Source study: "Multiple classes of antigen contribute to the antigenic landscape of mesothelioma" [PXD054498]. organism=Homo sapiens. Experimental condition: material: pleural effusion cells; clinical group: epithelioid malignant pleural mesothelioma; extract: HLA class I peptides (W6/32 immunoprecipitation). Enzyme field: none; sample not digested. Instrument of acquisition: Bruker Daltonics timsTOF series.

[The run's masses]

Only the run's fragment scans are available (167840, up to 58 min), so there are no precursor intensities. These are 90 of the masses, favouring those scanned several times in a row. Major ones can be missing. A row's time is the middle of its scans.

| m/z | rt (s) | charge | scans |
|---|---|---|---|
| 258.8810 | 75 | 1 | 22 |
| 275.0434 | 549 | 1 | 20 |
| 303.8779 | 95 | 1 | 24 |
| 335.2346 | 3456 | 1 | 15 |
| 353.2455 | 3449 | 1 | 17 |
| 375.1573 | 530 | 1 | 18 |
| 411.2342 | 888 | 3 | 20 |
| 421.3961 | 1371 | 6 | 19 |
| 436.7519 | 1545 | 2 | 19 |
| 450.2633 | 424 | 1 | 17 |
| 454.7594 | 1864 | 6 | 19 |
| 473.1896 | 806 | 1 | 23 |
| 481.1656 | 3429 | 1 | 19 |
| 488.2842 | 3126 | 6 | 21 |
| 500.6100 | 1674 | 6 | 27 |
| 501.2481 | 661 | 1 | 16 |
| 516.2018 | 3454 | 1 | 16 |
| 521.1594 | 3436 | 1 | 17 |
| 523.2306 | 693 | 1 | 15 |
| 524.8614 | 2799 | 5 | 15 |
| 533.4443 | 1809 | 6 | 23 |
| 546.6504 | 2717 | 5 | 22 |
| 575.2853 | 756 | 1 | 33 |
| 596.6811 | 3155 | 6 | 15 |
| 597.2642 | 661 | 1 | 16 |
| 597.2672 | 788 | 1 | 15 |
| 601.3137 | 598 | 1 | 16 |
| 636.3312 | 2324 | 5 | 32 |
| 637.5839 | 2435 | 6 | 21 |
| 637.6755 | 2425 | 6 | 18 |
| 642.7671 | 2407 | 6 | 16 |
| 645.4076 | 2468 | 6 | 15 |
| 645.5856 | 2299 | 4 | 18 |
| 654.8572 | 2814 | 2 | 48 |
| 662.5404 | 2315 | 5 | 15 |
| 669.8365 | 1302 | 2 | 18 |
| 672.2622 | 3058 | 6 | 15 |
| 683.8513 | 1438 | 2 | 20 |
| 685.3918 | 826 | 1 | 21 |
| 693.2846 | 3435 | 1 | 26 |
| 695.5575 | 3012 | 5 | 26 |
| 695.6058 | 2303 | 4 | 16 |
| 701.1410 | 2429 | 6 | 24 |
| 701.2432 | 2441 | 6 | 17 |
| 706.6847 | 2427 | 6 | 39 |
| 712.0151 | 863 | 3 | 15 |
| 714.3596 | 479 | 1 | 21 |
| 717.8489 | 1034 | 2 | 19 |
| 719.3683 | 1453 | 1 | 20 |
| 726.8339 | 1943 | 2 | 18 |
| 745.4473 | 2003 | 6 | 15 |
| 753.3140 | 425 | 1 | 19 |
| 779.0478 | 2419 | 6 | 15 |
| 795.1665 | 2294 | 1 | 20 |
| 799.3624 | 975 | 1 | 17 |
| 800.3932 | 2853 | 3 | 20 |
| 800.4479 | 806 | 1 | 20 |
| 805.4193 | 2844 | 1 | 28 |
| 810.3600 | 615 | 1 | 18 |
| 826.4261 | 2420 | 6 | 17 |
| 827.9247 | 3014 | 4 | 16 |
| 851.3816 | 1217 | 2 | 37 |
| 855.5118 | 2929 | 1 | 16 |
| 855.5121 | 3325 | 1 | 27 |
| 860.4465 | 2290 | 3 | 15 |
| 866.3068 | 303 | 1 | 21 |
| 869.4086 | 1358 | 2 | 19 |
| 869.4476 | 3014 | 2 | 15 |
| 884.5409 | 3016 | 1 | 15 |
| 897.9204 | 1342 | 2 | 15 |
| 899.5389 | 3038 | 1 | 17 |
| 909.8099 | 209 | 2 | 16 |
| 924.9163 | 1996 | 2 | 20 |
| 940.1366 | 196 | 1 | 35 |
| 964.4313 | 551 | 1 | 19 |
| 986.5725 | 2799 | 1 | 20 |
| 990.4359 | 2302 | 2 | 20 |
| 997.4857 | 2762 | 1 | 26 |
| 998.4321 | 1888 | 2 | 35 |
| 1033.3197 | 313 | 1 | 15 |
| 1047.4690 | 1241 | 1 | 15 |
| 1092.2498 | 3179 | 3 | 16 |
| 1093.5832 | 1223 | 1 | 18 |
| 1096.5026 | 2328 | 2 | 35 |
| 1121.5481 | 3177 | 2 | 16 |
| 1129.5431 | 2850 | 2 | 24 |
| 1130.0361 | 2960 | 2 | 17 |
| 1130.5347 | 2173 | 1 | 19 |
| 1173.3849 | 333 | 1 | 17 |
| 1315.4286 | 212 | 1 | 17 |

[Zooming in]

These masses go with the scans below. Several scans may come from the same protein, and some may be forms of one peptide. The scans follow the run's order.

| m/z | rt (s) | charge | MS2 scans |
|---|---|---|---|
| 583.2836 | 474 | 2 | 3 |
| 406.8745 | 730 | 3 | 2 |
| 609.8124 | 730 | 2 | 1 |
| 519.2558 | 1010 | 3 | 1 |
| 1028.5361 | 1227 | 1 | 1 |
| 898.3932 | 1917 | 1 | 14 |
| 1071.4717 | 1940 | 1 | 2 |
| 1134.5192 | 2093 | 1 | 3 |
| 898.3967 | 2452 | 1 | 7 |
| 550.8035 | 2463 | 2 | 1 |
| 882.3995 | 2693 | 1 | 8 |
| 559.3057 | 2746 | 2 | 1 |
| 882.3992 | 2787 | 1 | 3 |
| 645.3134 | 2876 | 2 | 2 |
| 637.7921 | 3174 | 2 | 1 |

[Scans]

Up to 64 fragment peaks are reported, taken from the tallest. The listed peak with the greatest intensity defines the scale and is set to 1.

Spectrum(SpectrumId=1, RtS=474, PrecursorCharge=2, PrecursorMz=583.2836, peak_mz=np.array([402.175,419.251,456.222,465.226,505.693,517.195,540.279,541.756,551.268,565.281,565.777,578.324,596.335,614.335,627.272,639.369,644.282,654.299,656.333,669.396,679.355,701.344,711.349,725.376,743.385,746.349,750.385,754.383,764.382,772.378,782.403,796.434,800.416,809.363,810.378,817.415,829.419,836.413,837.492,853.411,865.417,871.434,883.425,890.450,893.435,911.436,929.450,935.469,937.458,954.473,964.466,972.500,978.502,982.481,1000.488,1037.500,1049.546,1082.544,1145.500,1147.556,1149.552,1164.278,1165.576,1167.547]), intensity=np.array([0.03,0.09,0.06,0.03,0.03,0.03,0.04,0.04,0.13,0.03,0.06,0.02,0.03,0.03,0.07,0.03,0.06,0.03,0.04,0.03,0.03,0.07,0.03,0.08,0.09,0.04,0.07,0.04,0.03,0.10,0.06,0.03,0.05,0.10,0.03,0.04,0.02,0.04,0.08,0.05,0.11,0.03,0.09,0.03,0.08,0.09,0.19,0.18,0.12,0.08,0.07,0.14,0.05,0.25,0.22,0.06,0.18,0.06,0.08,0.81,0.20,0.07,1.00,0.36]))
Peptide: EVKKEEGEAF (confidence 0.99)
From: Ras-related protein Rab-2A (RAB2A, P61019)
Peak labels: 456.222 (b_8-H2O 2+), 465.226 (b_8 2+), 596.335 (b_5-H2O), 614.335 (b_5), 725.376 (b_6-H2O), 743.385 (b_6), 782.403 (b_7-H2O), 800.416 (b_7), 809.363 (y_7), 810.378 (y_7 M+1), 911.436 (b_8-H2O), 929.450 (b_8), 937.458 (y_8), 972.500 (a_9), 982.481 (b_9-H2O), 1000.488 (b_9), 1165.576 (prec)
Likely interfering peptide: STIDAKMASSR/2 at m/z 583.79, with 679.355 (y_6), 750.385 (y_7), 865.417 (y_8), 978.502 (y_9)

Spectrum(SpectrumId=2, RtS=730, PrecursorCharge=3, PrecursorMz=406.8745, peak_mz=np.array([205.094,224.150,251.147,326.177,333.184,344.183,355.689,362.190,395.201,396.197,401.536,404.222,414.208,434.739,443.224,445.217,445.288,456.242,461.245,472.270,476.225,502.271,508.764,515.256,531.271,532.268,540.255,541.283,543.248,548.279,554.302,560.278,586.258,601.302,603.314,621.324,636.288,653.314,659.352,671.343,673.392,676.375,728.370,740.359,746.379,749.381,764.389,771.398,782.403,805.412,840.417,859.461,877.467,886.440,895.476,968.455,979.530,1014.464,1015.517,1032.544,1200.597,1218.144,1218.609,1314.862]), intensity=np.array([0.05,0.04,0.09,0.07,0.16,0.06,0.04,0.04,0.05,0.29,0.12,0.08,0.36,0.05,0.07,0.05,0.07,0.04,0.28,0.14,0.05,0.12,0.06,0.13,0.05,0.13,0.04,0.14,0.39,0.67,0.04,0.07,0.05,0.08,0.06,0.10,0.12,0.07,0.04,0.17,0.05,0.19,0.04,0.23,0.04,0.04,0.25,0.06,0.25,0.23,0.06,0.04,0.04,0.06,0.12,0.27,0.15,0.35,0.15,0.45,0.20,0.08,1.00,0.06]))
Peptide: HIYEKSGAKW (confidence 0.99)
From: Actin-related protein 2/3 complex subunit 1B (ARPC1B, O15143)
Peak labels: 205.094 (y_1), 251.147 (b_2), 333.184 (y_2), 344.183 (internal-KSGA), 396.197 (b_3-H2O), 404.222 (y_3), 414.208 (b_3), 461.245 (y_4), 476.225 (y_8-NH3 2+), 515.256 (a_4), 532.268 (y_9-H2O 2+), 541.283 (y_9 2+), 543.248 (b_4), 548.279 (y_5), 659.352 (y_6-NH3), 671.343 (b_5), 676.375 (y_6), 740.359 (b_6-H2O), 805.412 (y_7), 886.440 (b_8), 968.455 (y_8), 1218.609 (prec)

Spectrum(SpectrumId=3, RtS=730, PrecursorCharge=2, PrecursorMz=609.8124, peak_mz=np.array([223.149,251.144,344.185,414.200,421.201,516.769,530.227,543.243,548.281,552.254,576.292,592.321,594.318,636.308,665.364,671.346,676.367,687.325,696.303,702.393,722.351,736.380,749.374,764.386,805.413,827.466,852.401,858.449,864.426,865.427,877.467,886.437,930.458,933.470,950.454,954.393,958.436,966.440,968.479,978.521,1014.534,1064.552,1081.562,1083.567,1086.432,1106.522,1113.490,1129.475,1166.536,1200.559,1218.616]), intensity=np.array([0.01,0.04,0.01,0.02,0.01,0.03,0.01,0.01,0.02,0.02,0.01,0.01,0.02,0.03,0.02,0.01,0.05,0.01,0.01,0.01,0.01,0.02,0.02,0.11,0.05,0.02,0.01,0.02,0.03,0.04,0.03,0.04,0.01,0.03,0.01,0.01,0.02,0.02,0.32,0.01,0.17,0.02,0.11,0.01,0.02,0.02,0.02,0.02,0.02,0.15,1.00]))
Same neutral mass as scan 2, at another charge and at about the same time. Recurring here: scan 2's b_2, b_3, b_4, b_5, b_8, y_5, y_6 and y_7.
Peptide: HIYEKSGAKW (confidence 0.99)
From: Actin-related protein 2/3 complex subunit 1B (ARPC1B, O15143)
Peak labels: 223.149 (a_2), 251.144 (b_2), 344.185 (internal-KSGA), 414.200 (b_3), 421.201 (internal-YEK), 543.243 (b_4), 548.281 (y_5), 671.346 (b_5), 676.367 (y_6), 805.413 (y_7), 858.449 (a_8), 886.437 (b_8), 950.454 (y_8-H2O), 968.479 (y_8), 1014.534 (b_9), 1064.552 (y_9-NH3), 1081.562 (y_9), 1218.616 (prec)

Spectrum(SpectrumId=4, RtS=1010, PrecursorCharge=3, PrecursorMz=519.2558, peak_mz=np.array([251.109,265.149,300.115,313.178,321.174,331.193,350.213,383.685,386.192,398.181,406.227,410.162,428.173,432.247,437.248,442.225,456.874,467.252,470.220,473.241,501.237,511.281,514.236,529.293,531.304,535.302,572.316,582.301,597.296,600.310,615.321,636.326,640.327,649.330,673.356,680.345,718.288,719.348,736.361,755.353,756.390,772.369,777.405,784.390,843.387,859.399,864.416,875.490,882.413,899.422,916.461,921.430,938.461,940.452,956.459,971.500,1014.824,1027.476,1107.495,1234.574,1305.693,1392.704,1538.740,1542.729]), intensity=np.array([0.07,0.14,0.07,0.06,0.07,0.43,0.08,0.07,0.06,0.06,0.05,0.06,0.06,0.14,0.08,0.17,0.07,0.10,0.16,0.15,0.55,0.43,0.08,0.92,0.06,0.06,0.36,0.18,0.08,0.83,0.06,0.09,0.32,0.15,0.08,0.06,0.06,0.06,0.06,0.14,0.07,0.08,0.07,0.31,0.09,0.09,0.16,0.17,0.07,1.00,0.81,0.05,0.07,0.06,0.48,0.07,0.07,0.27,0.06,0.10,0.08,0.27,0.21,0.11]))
Peptide: YSLHVPSDQPTPKS (confidence 0.99)
From: Inositol 1,4,5-trisphosphate receptor-interacting protein (ITPRIP, Q8IWB1)
Peak labels: 251.109 (b_2), 265.149 (y_5 2+), 300.115 (internal-PSD), 313.178 (y_3-H2O), 331.193 (y_3), 350.213 (internal-LHV), 383.685 (b_7-H2O 2+), 428.173 (internal-PSDQ), 432.247 (y_4), 437.248 (internal-SLHV), 470.220 (y_9-NH3 2+), 473.241 (a_4), 501.237 (b_4), 511.281 (y_5-H2O), 514.236 (b_9 2+), 529.293 (y_5), 572.316 (a_5), 582.301 (b_5-H2O), 600.310 (b_5), 640.327 (y_6-NH3), 755.353 (y_7-NH3), 756.390 (a_7), 772.369 (y_7), 784.390 (b_7), 859.399 (y_8), 899.422 (b_8), 938.461 (y_9-H2O), 956.459 (y_9), 1027.476 (b_9), 1107.495 (b_10-NH3), 1305.693 (y_12), 1392.704 (y_13)

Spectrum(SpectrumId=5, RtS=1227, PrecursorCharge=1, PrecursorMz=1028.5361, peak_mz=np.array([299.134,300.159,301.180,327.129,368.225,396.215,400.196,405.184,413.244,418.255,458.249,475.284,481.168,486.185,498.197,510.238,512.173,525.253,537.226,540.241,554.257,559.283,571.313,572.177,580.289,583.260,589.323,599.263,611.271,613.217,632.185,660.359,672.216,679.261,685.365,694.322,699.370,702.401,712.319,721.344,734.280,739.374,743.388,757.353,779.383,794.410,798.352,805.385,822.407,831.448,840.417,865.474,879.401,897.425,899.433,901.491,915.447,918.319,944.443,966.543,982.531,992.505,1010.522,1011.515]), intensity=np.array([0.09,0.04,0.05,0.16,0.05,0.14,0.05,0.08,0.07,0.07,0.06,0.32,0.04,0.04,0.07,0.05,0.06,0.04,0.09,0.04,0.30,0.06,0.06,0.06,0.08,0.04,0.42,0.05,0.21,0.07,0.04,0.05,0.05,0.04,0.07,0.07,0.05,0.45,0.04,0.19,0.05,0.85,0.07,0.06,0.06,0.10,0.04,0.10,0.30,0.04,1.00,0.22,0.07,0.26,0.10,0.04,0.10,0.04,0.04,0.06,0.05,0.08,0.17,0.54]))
Peptide: YYINGKTGL (confidence 0.99)
From: Ubiquitin carboxyl-terminal hydrolase 34 (USP34, Q70CQ2)
Peak labels: 299.134 (a_2), 300.159 (internal-NGK), 327.129 (b_2), 413.244 (internal-INGK), 418.255 (y_4), 458.249 (y_5-NH3), 475.284 (y_5), 537.226 (b_4-NH3), 554.257 (b_4), 571.313 (y_6-H2O), 589.323 (y_6), 611.271 (b_5), 685.365 (y_7-NH3), 702.401 (y_7), 721.344 (b_6-H2O), 739.374 (b_6), 822.407 (b_7-H2O), 840.417 (b_7), 865.474 (y_8), 879.401 (b_8-H2O), 897.425 (b_8), 1010.522 (prec-H2O), 1011.515 (prec-NH3)

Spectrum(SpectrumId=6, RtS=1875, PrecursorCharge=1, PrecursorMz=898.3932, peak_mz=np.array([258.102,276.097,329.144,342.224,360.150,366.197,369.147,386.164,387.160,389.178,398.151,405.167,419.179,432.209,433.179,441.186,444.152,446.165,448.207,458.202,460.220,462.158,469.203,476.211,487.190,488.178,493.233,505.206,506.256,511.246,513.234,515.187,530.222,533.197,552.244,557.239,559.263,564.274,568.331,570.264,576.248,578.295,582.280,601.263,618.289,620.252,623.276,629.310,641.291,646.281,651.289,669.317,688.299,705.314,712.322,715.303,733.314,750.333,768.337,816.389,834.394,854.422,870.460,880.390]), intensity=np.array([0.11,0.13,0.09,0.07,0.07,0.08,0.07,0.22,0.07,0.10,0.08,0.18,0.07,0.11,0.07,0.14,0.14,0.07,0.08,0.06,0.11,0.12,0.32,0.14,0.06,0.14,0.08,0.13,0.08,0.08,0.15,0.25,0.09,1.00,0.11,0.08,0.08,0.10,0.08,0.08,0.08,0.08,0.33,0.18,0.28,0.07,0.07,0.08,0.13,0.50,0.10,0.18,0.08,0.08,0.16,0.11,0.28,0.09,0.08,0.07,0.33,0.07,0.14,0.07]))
Peptide: DAAAGM(+15.99)LSF (confidence 0.99)
From: Actin-related protein 2/3 complex subunit 1B (ARPC1B, O15143)
Peak labels: 258.102 (b_3), 276.097 (internal-AGM(+15.99)), 329.144 (b_4), 366.197 (y_3), 386.164 (b_5), 389.178 (internal-AGM(+15.99)L), 469.203 (b_6-CH4SO), 505.206 (a_6), 506.256 (y_5-CH4SO), 513.234 (y_4), 515.187 (b_6-H2O), 533.197 (b_6), 552.244 (y_5-H2O), 582.280 (b_7-CH4SO), 618.289 (a_7), 623.276 (y_6-H2O), 641.291 (y_6), 646.281 (b_7), 669.317 (b_8-CH4SO), 705.314 (a_8), 712.322 (y_7), 715.303 (b_8-H2O), 733.314 (b_8), 834.394 (prec-CH4SO), 880.390 (prec-H2O)

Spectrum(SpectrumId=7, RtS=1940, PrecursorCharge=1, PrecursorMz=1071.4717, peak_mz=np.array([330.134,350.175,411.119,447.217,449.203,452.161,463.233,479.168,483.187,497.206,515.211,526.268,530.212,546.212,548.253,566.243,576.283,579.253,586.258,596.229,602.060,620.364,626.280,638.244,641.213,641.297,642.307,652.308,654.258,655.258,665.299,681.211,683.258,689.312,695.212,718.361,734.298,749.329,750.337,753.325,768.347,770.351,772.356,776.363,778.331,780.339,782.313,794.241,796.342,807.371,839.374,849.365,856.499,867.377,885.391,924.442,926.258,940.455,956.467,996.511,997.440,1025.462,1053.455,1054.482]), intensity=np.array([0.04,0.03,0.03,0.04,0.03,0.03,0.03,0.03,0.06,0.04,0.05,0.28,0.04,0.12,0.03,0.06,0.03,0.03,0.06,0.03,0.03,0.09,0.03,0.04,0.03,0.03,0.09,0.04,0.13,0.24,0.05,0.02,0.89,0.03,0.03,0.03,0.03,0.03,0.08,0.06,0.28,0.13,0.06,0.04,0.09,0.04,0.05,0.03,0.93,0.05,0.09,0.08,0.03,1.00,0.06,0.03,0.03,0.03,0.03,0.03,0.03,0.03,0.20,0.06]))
Peptide: DSVEDHLAW (confidence 0.99)
From: Peroxiredoxin-6 (PRDX6, P30041)
Peak labels: 526.268 (y_4), 546.212 (b_5), 641.297 (y_5), 655.258 (a_6), 683.258 (b_6), 768.347 (a_7), 770.351 (y_6), 778.331 (b_7-H2O), 796.342 (b_7), 839.374 (a_8), 849.365 (b_8-H2O), 867.377 (b_8), 956.467 (y_8), 1053.455 (prec-H2O), 1054.482 (prec-NH3)

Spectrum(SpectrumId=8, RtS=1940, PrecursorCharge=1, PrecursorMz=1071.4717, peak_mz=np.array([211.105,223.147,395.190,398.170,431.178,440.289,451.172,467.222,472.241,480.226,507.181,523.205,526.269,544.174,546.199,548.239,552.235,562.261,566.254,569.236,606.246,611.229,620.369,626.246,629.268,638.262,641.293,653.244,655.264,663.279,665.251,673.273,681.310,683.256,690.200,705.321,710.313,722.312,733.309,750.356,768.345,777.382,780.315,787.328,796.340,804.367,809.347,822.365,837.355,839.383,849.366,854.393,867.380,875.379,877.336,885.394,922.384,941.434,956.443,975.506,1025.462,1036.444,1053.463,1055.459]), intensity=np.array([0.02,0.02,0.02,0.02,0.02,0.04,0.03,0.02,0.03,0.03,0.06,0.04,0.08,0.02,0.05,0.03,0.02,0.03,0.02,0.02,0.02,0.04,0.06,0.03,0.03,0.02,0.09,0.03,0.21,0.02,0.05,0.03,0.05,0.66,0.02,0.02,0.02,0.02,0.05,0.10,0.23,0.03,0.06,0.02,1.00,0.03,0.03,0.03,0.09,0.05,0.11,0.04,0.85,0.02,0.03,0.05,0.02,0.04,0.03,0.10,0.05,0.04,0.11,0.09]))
Same precursor as scan 7 and at about the same time. The peaks in common include scan 7's b_5, b_6, b_7, b_8, y_4 and y_5.
Peptide: DSVEDHLAW (confidence 0.99)
From: Peroxiredoxin-6 (PRDX6, P30041)
Peak labels: 431.178 (b_4), 526.269 (y_4), 546.199 (b_5), 641.293 (y_5), 655.264 (a_6), 665.251 (b_6-H2O), 683.256 (b_6), 768.345 (a_7), 796.340 (b_7), 839.383 (a_8), 849.366 (b_8-H2O), 867.380 (b_8), 956.443 (y_8), 1053.463 (prec-H2O)

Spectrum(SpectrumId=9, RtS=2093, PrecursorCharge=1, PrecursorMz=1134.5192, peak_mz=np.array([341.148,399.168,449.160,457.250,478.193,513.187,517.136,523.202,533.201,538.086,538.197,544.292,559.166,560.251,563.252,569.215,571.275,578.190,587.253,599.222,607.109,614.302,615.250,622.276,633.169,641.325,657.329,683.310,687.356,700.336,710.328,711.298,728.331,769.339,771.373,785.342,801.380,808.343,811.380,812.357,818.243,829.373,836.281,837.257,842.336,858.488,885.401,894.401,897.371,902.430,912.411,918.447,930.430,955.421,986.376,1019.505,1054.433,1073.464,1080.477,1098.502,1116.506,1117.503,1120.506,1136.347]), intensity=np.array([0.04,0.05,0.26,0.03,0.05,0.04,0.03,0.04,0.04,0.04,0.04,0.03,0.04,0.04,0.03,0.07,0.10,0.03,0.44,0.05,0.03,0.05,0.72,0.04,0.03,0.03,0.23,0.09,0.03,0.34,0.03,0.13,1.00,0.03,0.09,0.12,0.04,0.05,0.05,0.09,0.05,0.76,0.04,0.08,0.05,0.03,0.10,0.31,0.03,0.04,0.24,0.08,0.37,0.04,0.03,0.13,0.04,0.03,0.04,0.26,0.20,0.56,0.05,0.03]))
Peptide: DTFNHLTTW (confidence 0.99)
From: Ras-related protein Rab-2A (RAB2A, P61019)
Peak labels: 478.193 (b_4), 587.253 (a_5), 615.250 (b_5), 657.329 (y_5), 700.336 (a_6), 710.328 (b_6-H2O), 711.298 (b_6-NH3), 728.331 (b_6), 771.373 (y_6), 801.380 (a_7), 811.380 (b_7-H2O), 812.357 (b_7-NH3), 829.373 (b_7), 902.430 (a_8), 912.411 (b_8-H2O), 918.447 (y_7), 930.430 (b_8), 1019.505 (y_8), 1116.506 (prec-H2O), 1117.503 (prec-NH3)

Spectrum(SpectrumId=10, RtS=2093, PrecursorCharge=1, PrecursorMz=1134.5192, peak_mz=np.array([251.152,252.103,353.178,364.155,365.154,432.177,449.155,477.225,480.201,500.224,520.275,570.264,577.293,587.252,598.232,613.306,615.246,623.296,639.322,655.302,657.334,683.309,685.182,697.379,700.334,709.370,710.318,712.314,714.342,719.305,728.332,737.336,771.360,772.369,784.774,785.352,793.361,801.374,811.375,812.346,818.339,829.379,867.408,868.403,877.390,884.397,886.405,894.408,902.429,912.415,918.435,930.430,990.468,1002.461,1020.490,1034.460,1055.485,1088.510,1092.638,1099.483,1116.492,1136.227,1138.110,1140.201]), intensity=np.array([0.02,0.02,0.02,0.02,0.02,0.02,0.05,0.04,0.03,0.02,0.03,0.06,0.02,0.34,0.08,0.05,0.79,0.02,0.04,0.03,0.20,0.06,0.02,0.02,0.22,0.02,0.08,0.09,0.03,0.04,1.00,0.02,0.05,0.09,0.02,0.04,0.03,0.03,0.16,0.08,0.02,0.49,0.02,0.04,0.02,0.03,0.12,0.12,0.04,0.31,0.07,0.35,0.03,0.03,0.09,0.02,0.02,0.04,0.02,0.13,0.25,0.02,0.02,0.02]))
Same precursor as scan 9 and at about the same time. The peaks in common include that scan's b_5, b_6, b_7, b_8, y_5, y_6 and y_7.
Peptide: DTFNHLTTW (confidence 0.99)
From: Ras-related protein Rab-2A (RAB2A, P61019)
Peak labels: 251.152 (internal-HL), 252.103 (internal-NH), 364.155 (b_3), 500.224 (internal-TFNH), 520.275 (y_4), 587.252 (a_5), 598.232 (b_5-NH3), 615.246 (b_5), 639.322 (y_5-H2O), 657.334 (y_5), 700.334 (a_6), 710.318 (b_6-H2O), 728.332 (b_6), 771.360 (y_6), 801.374 (a_7), 811.375 (b_7-H2O), 812.346 (b_7-NH3), 829.379 (b_7), 902.429 (a_8), 912.415 (b_8-H2O), 918.435 (y_7), 930.430 (b_8), 1002.461 (y_8-NH3), 1116.492 (prec-H2O)

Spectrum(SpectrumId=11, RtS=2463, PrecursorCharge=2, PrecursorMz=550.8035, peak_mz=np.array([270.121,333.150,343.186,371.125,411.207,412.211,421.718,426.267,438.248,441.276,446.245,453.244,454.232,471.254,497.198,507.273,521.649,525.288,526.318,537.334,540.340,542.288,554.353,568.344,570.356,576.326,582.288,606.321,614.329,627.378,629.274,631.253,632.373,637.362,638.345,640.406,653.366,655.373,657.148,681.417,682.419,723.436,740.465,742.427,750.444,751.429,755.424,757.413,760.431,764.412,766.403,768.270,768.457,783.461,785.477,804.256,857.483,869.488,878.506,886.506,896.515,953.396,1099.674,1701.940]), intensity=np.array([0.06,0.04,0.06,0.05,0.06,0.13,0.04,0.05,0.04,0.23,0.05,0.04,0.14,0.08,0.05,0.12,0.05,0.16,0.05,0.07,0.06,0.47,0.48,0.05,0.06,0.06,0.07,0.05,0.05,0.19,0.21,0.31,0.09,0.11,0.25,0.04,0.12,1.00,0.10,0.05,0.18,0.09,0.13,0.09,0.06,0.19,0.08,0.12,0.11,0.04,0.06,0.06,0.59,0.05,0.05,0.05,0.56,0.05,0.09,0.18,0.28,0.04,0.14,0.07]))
Peptide: DVKQALIQW (confidence 0.99)
From: Ubiquitin carboxyl-terminal hydrolase 34 (USP34, Q70CQ2)
Peak labels: 333.150 (y_2), 426.267 (internal-QALI), 441.276 (internal-KQAL), 446.245 (y_3), 453.244 (b_4-H2O), 454.232 (b_4-NH3), 471.254 (b_4), 542.288 (b_5), 627.378 (a_6), 637.362 (b_6-H2O), 638.345 (b_6-NH3), 655.373 (b_6), 740.465 (a_7), 750.444 (b_7-H2O), 751.429 (b_7-NH3), 768.457 (b_7), 869.488 (y_7-NH3), 878.506 (b_8-H2O), 886.506 (y_7), 896.515 (b_8)

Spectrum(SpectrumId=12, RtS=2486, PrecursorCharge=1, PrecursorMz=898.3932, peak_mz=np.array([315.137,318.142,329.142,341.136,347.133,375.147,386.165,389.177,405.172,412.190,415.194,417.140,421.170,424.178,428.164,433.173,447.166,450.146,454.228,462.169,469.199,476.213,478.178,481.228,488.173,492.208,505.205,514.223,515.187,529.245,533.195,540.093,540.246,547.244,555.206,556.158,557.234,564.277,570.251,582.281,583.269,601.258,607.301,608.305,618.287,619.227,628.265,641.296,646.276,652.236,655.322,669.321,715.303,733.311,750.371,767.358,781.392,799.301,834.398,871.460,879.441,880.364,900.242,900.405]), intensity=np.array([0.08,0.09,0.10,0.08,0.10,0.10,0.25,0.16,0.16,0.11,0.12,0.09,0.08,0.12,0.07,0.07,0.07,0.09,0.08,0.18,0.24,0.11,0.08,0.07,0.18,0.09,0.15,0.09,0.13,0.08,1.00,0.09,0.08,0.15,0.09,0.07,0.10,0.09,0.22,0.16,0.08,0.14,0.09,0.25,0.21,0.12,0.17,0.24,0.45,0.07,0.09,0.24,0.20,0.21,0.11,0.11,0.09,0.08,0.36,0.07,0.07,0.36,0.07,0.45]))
Same precursor as scan 6, but 10 min later. The peaks in common include that scan's b_4, b_5, b_6, b_7, b_8 and y_6.
Peptide: DAAAGM(+15.99)LSF (confidence 0.99)
From: Actin-related protein 2/3 complex subunit 1B (ARPC1B, O15143)
Peak labels: 318.142 (internal-GM(+15.99)L), 329.142 (b_4), 347.133 (internal-AAGM(+15.99)), 386.165 (b_5), 389.177 (internal-AGM(+15.99)L), 405.172 (internal-GM(+15.99)LS), 469.199 (b_6-CH4SO), 505.205 (a_6), 515.187 (b_6-H2O), 533.195 (b_6), 570.251 (y_5), 582.281 (b_7-CH4SO), 618.287 (a_7), 628.265 (b_7-H2O), 641.296 (y_6), 646.276 (b_7), 669.321 (b_8-CH4SO), 715.303 (b_8-H2O), 733.311 (b_8), 834.398 (prec-CH4SO), 880.364 (prec-H2O)

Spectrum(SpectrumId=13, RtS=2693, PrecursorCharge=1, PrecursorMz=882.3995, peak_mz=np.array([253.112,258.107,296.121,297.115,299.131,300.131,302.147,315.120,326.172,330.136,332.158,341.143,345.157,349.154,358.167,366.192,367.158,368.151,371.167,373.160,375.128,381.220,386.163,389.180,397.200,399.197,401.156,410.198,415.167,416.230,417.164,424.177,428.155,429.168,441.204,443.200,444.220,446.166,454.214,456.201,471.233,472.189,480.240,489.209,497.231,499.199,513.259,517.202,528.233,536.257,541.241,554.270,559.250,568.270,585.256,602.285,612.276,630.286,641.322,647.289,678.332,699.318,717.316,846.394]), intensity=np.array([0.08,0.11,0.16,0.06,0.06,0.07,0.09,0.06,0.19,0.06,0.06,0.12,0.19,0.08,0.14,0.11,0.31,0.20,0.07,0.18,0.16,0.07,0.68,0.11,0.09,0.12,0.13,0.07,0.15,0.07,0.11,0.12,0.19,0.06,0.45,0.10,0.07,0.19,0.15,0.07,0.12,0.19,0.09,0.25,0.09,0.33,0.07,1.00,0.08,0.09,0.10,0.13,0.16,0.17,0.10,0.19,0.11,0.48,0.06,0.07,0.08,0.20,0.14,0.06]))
Compared with scan 6, this peptide measures about 15.99 Da lighter. The peaks in common include that scan's b_3, b_5 and y_3. Moved by the same mass: that scan's b_6 to 517.202, b_7 to 630.286, b_8 to 717.316, y_4 to 497.231.
Peptide: DAAAGMLSF (confidence 0.99)
From: Actin-related protein 2/3 complex subunit 1B (ARPC1B, O15143)
Peak labels: 253.112 (y_2), 258.107 (b_3), 302.147 (internal-GML), 332.158 (internal-MLS), 358.167 (a_5), 366.192 (y_3), 368.151 (b_5-H2O), 386.163 (b_5), 389.180 (internal-GMLS), 489.209 (a_6), 497.231 (y_4), 499.199 (b_6-H2O), 517.202 (b_6), 536.257 (y_5-H2O), 554.270 (y_5), 602.285 (a_7), 612.276 (b_7-H2O), 630.286 (b_7), 678.332 (y_7-H2O), 699.318 (b_8-H2O), 717.316 (b_8)

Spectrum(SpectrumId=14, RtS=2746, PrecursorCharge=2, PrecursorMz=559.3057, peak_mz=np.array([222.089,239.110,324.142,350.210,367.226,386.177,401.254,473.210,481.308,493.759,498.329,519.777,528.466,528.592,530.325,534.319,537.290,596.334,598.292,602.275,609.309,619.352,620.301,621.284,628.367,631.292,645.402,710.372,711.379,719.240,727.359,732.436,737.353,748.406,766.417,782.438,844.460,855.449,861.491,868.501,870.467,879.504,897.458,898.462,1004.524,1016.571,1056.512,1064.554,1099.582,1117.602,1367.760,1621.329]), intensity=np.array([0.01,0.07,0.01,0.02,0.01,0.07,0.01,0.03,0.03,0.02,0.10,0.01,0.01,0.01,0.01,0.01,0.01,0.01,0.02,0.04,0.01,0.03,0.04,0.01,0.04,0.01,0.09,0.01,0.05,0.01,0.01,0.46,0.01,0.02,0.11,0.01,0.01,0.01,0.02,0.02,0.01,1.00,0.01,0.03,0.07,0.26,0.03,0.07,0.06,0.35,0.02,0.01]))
Peptide: THFSFPLRL (confidence 0.99)
From: Ubiquitin carboxyl-terminal hydrolase 34 (USP34, Q70CQ2)
Peak labels: 239.110 (b_2), 386.177 (b_3), 473.210 (b_4), 481.308 (y_4-NH3), 493.759 (b_8 2+), 498.329 (y_4), 602.275 (b_5-H2O), 628.367 (y_5-NH3), 645.402 (y_5), 732.436 (y_6), 861.491 (y_7-H2O), 879.504 (y_7), 1016.571 (y_8), 1117.602 (prec)

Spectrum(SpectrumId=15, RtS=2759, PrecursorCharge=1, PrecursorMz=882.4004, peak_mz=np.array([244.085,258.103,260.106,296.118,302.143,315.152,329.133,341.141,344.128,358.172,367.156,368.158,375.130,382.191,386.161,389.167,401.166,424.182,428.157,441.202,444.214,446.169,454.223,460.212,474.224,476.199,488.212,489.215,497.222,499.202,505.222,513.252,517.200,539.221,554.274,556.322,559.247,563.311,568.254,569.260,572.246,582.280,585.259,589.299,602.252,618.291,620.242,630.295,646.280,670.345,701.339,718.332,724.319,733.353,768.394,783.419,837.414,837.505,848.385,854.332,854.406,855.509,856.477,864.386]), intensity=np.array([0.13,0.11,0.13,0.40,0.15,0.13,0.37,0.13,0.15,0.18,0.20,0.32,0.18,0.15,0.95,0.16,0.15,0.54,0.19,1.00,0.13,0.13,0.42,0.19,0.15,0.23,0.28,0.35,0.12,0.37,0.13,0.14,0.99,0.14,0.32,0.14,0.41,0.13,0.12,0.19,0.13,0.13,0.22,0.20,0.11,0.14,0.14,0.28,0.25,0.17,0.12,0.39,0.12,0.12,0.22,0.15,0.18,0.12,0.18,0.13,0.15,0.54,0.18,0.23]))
The same precursor as scan 13. Recurring here: scan 13's b_3, b_5, b_6, b_7, y_4 and y_5.
Peptide: DAAAGMLSF (confidence 0.99)
From: Actin-related protein 2/3 complex subunit 1B (ARPC1B, O15143)
Peak labels: 258.103 (b_3), 260.106 (internal-AGM), 329.133 (b_4), 358.172 (a_5), 368.158 (b_5-H2O), 386.161 (b_5), 497.222 (y_4), 499.202 (b_6-H2O), 517.200 (b_6), 554.274 (y_5), 630.295 (b_7), 864.386 (prec-H2O)

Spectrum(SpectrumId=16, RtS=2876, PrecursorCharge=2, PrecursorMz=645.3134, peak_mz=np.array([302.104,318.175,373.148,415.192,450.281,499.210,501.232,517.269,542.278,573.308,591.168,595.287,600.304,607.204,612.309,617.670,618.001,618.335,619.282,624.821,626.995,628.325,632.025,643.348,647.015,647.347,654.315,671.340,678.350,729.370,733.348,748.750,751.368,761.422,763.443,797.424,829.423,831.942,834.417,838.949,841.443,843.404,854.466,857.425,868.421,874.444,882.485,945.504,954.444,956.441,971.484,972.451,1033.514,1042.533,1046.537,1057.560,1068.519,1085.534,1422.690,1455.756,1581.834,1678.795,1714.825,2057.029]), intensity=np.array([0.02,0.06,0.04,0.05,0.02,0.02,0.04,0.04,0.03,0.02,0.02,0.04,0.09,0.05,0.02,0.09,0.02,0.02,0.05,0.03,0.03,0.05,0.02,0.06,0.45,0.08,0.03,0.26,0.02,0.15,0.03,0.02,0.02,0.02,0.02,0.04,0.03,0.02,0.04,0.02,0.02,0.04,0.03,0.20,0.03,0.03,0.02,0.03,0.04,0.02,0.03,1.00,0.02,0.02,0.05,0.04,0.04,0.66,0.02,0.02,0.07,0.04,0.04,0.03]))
Peptide: NETRVAWDLW (confidence 0.99)
From: Inositol 1,4,5-trisphosphate receptor-interacting protein (ITPRIP, Q8IWB1)
Peak labels: 318.175 (y_2), 373.148 (internal-AWD), 415.192 (y_3-H2O), 501.232 (b_4), 600.304 (b_5), 619.282 (y_4), 643.348 (a_6), 654.315 (b_6-NH3), 671.340 (b_6), 829.423 (a_7), 857.425 (b_7), 945.504 (y_7), 954.444 (b_8-H2O), 972.451 (b_8), 1046.537 (y_8), 1068.519 (b_9-NH3), 1085.534 (b_9)

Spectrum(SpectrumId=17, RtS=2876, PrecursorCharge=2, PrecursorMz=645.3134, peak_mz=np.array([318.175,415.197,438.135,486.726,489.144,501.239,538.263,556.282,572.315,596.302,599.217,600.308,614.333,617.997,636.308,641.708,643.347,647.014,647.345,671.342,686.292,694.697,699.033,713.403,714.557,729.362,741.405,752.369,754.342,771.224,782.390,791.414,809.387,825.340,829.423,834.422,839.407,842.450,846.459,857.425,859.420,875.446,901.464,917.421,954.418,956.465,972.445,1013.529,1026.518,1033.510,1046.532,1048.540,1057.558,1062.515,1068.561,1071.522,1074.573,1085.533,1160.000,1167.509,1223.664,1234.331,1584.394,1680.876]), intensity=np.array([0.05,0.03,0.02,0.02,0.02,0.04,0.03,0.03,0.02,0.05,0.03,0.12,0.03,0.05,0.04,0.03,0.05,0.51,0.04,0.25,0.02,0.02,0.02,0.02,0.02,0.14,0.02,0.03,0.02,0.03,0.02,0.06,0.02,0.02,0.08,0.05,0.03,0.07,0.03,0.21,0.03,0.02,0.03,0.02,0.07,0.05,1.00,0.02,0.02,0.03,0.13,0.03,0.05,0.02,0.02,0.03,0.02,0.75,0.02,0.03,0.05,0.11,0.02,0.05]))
The same precursor as scan 16 and at about the same time. Recurring here: scan 16's b_4, b_5, b_6, b_7, b_8, b_9, y_2 and y_8.
Peptide: NETRVAWDLW (confidence 0.99)
From: Inositol 1,4,5-trisphosphate receptor-interacting protein (ITPRIP, Q8IWB1)
Peak labels: 318.175 (y_2), 415.197 (y_3-H2O), 486.726 (b_8 2+), 501.239 (b_4), 572.315 (a_5), 600.308 (b_5), 636.308 (prec-H2O 2+), 643.347 (a_6), 671.342 (b_6), 829.423 (a_7), 839.407 (b_7-H2O), 857.425 (b_7), 972.445 (b_8), 1046.532 (y_8), 1085.533 (b_9)

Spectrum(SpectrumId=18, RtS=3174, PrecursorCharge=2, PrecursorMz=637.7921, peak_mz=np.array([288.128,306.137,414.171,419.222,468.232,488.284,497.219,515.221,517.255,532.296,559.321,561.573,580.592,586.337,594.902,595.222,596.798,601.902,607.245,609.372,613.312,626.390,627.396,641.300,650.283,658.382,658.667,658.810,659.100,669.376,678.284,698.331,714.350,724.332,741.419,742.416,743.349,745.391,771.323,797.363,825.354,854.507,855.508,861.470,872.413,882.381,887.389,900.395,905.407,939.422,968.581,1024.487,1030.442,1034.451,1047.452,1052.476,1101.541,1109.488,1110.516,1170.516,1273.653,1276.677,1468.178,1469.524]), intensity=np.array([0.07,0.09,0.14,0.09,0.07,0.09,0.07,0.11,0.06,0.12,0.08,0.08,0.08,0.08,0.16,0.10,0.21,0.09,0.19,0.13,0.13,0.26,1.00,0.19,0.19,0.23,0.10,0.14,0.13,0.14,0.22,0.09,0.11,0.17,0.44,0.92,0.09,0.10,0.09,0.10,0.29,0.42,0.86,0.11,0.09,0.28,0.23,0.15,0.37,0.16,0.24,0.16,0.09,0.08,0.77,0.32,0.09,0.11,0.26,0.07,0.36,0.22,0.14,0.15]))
Peptide: NIFEHTYFGF (confidence 0.99)
From: Ubiquitin carboxyl-terminal hydrolase 34 (USP34, Q70CQ2)
Peak labels: 414.171 (internal-FEH), 515.221 (y_8-H2O 2+), 613.312 (a_5), 641.300 (b_5), 724.332 (b_6-H2O), 882.381 (y_7-H2O), 887.389 (b_7-H2O), 900.395 (y_7), 905.407 (b_7), 1024.487 (a_8), 1034.451 (b_8-H2O), 1047.452 (y_8), 1052.476 (b_8), 1109.488 (b_9)

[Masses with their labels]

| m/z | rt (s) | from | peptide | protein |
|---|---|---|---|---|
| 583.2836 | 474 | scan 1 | EVKKEEGEAF | RAB2A |
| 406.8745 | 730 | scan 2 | HIYEKSGAKW | ARPC1B |
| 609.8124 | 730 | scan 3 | HIYEKSGAKW | ARPC1B |
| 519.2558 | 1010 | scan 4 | YSLHVPSDQPTPKS | ITPRIP |
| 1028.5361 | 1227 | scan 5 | YYINGKTGL | USP34 |
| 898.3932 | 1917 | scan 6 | DAAAGM(+15.99)LSF | ARPC1B |
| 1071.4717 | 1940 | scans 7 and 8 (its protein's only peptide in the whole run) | DSVEDHLAW | PRDX6 (rests on one peptide) |
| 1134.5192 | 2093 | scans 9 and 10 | DTFNHLTTW | RAB2A |
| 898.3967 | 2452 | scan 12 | DAAAGM(+15.99)LSF | ARPC1B |
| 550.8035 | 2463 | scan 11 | DVKQALIQW | USP34 |
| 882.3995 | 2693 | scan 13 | DAAAGMLSF | ARPC1B |
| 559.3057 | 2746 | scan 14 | THFSFPLRL | USP34 |
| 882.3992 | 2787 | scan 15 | DAAAGMLSF | ARPC1B |
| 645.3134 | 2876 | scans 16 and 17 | NETRVAWDLW | ITPRIP |
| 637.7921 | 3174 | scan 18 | NIFEHTYFGF | USP34 |

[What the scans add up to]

- Scans 1, 9 and 10: 2 peptides of Ras-related protein Rab-2A (RAB2A, P61019). These scans cover residues 92-100 and 128-137 of its 212 residues.
- Scans 2, 3, 6, 12, 13 and 15: 2 peptides of Actin-related protein 2/3 complex subunit 1B (ARPC1B, O15143). These scans cover residues 33-42 and 273-281 of its 372 residues.
- Scans 4, 16 and 17: 2 peptides of Inositol 1,4,5-trisphosphate receptor-interacting protein (ITPRIP, Q8IWB1). These scans cover residues 80-89 and 534-547 of its 547 residues.
- Scans 5, 11, 14 and 18: 4 peptides of Ubiquitin carboxyl-terminal hydrolase 34 (USP34, Q70CQ2). These scans cover residues 1124-1132, 2105-2113, 2273-2282 and 3016-3024 of its 3546 residues.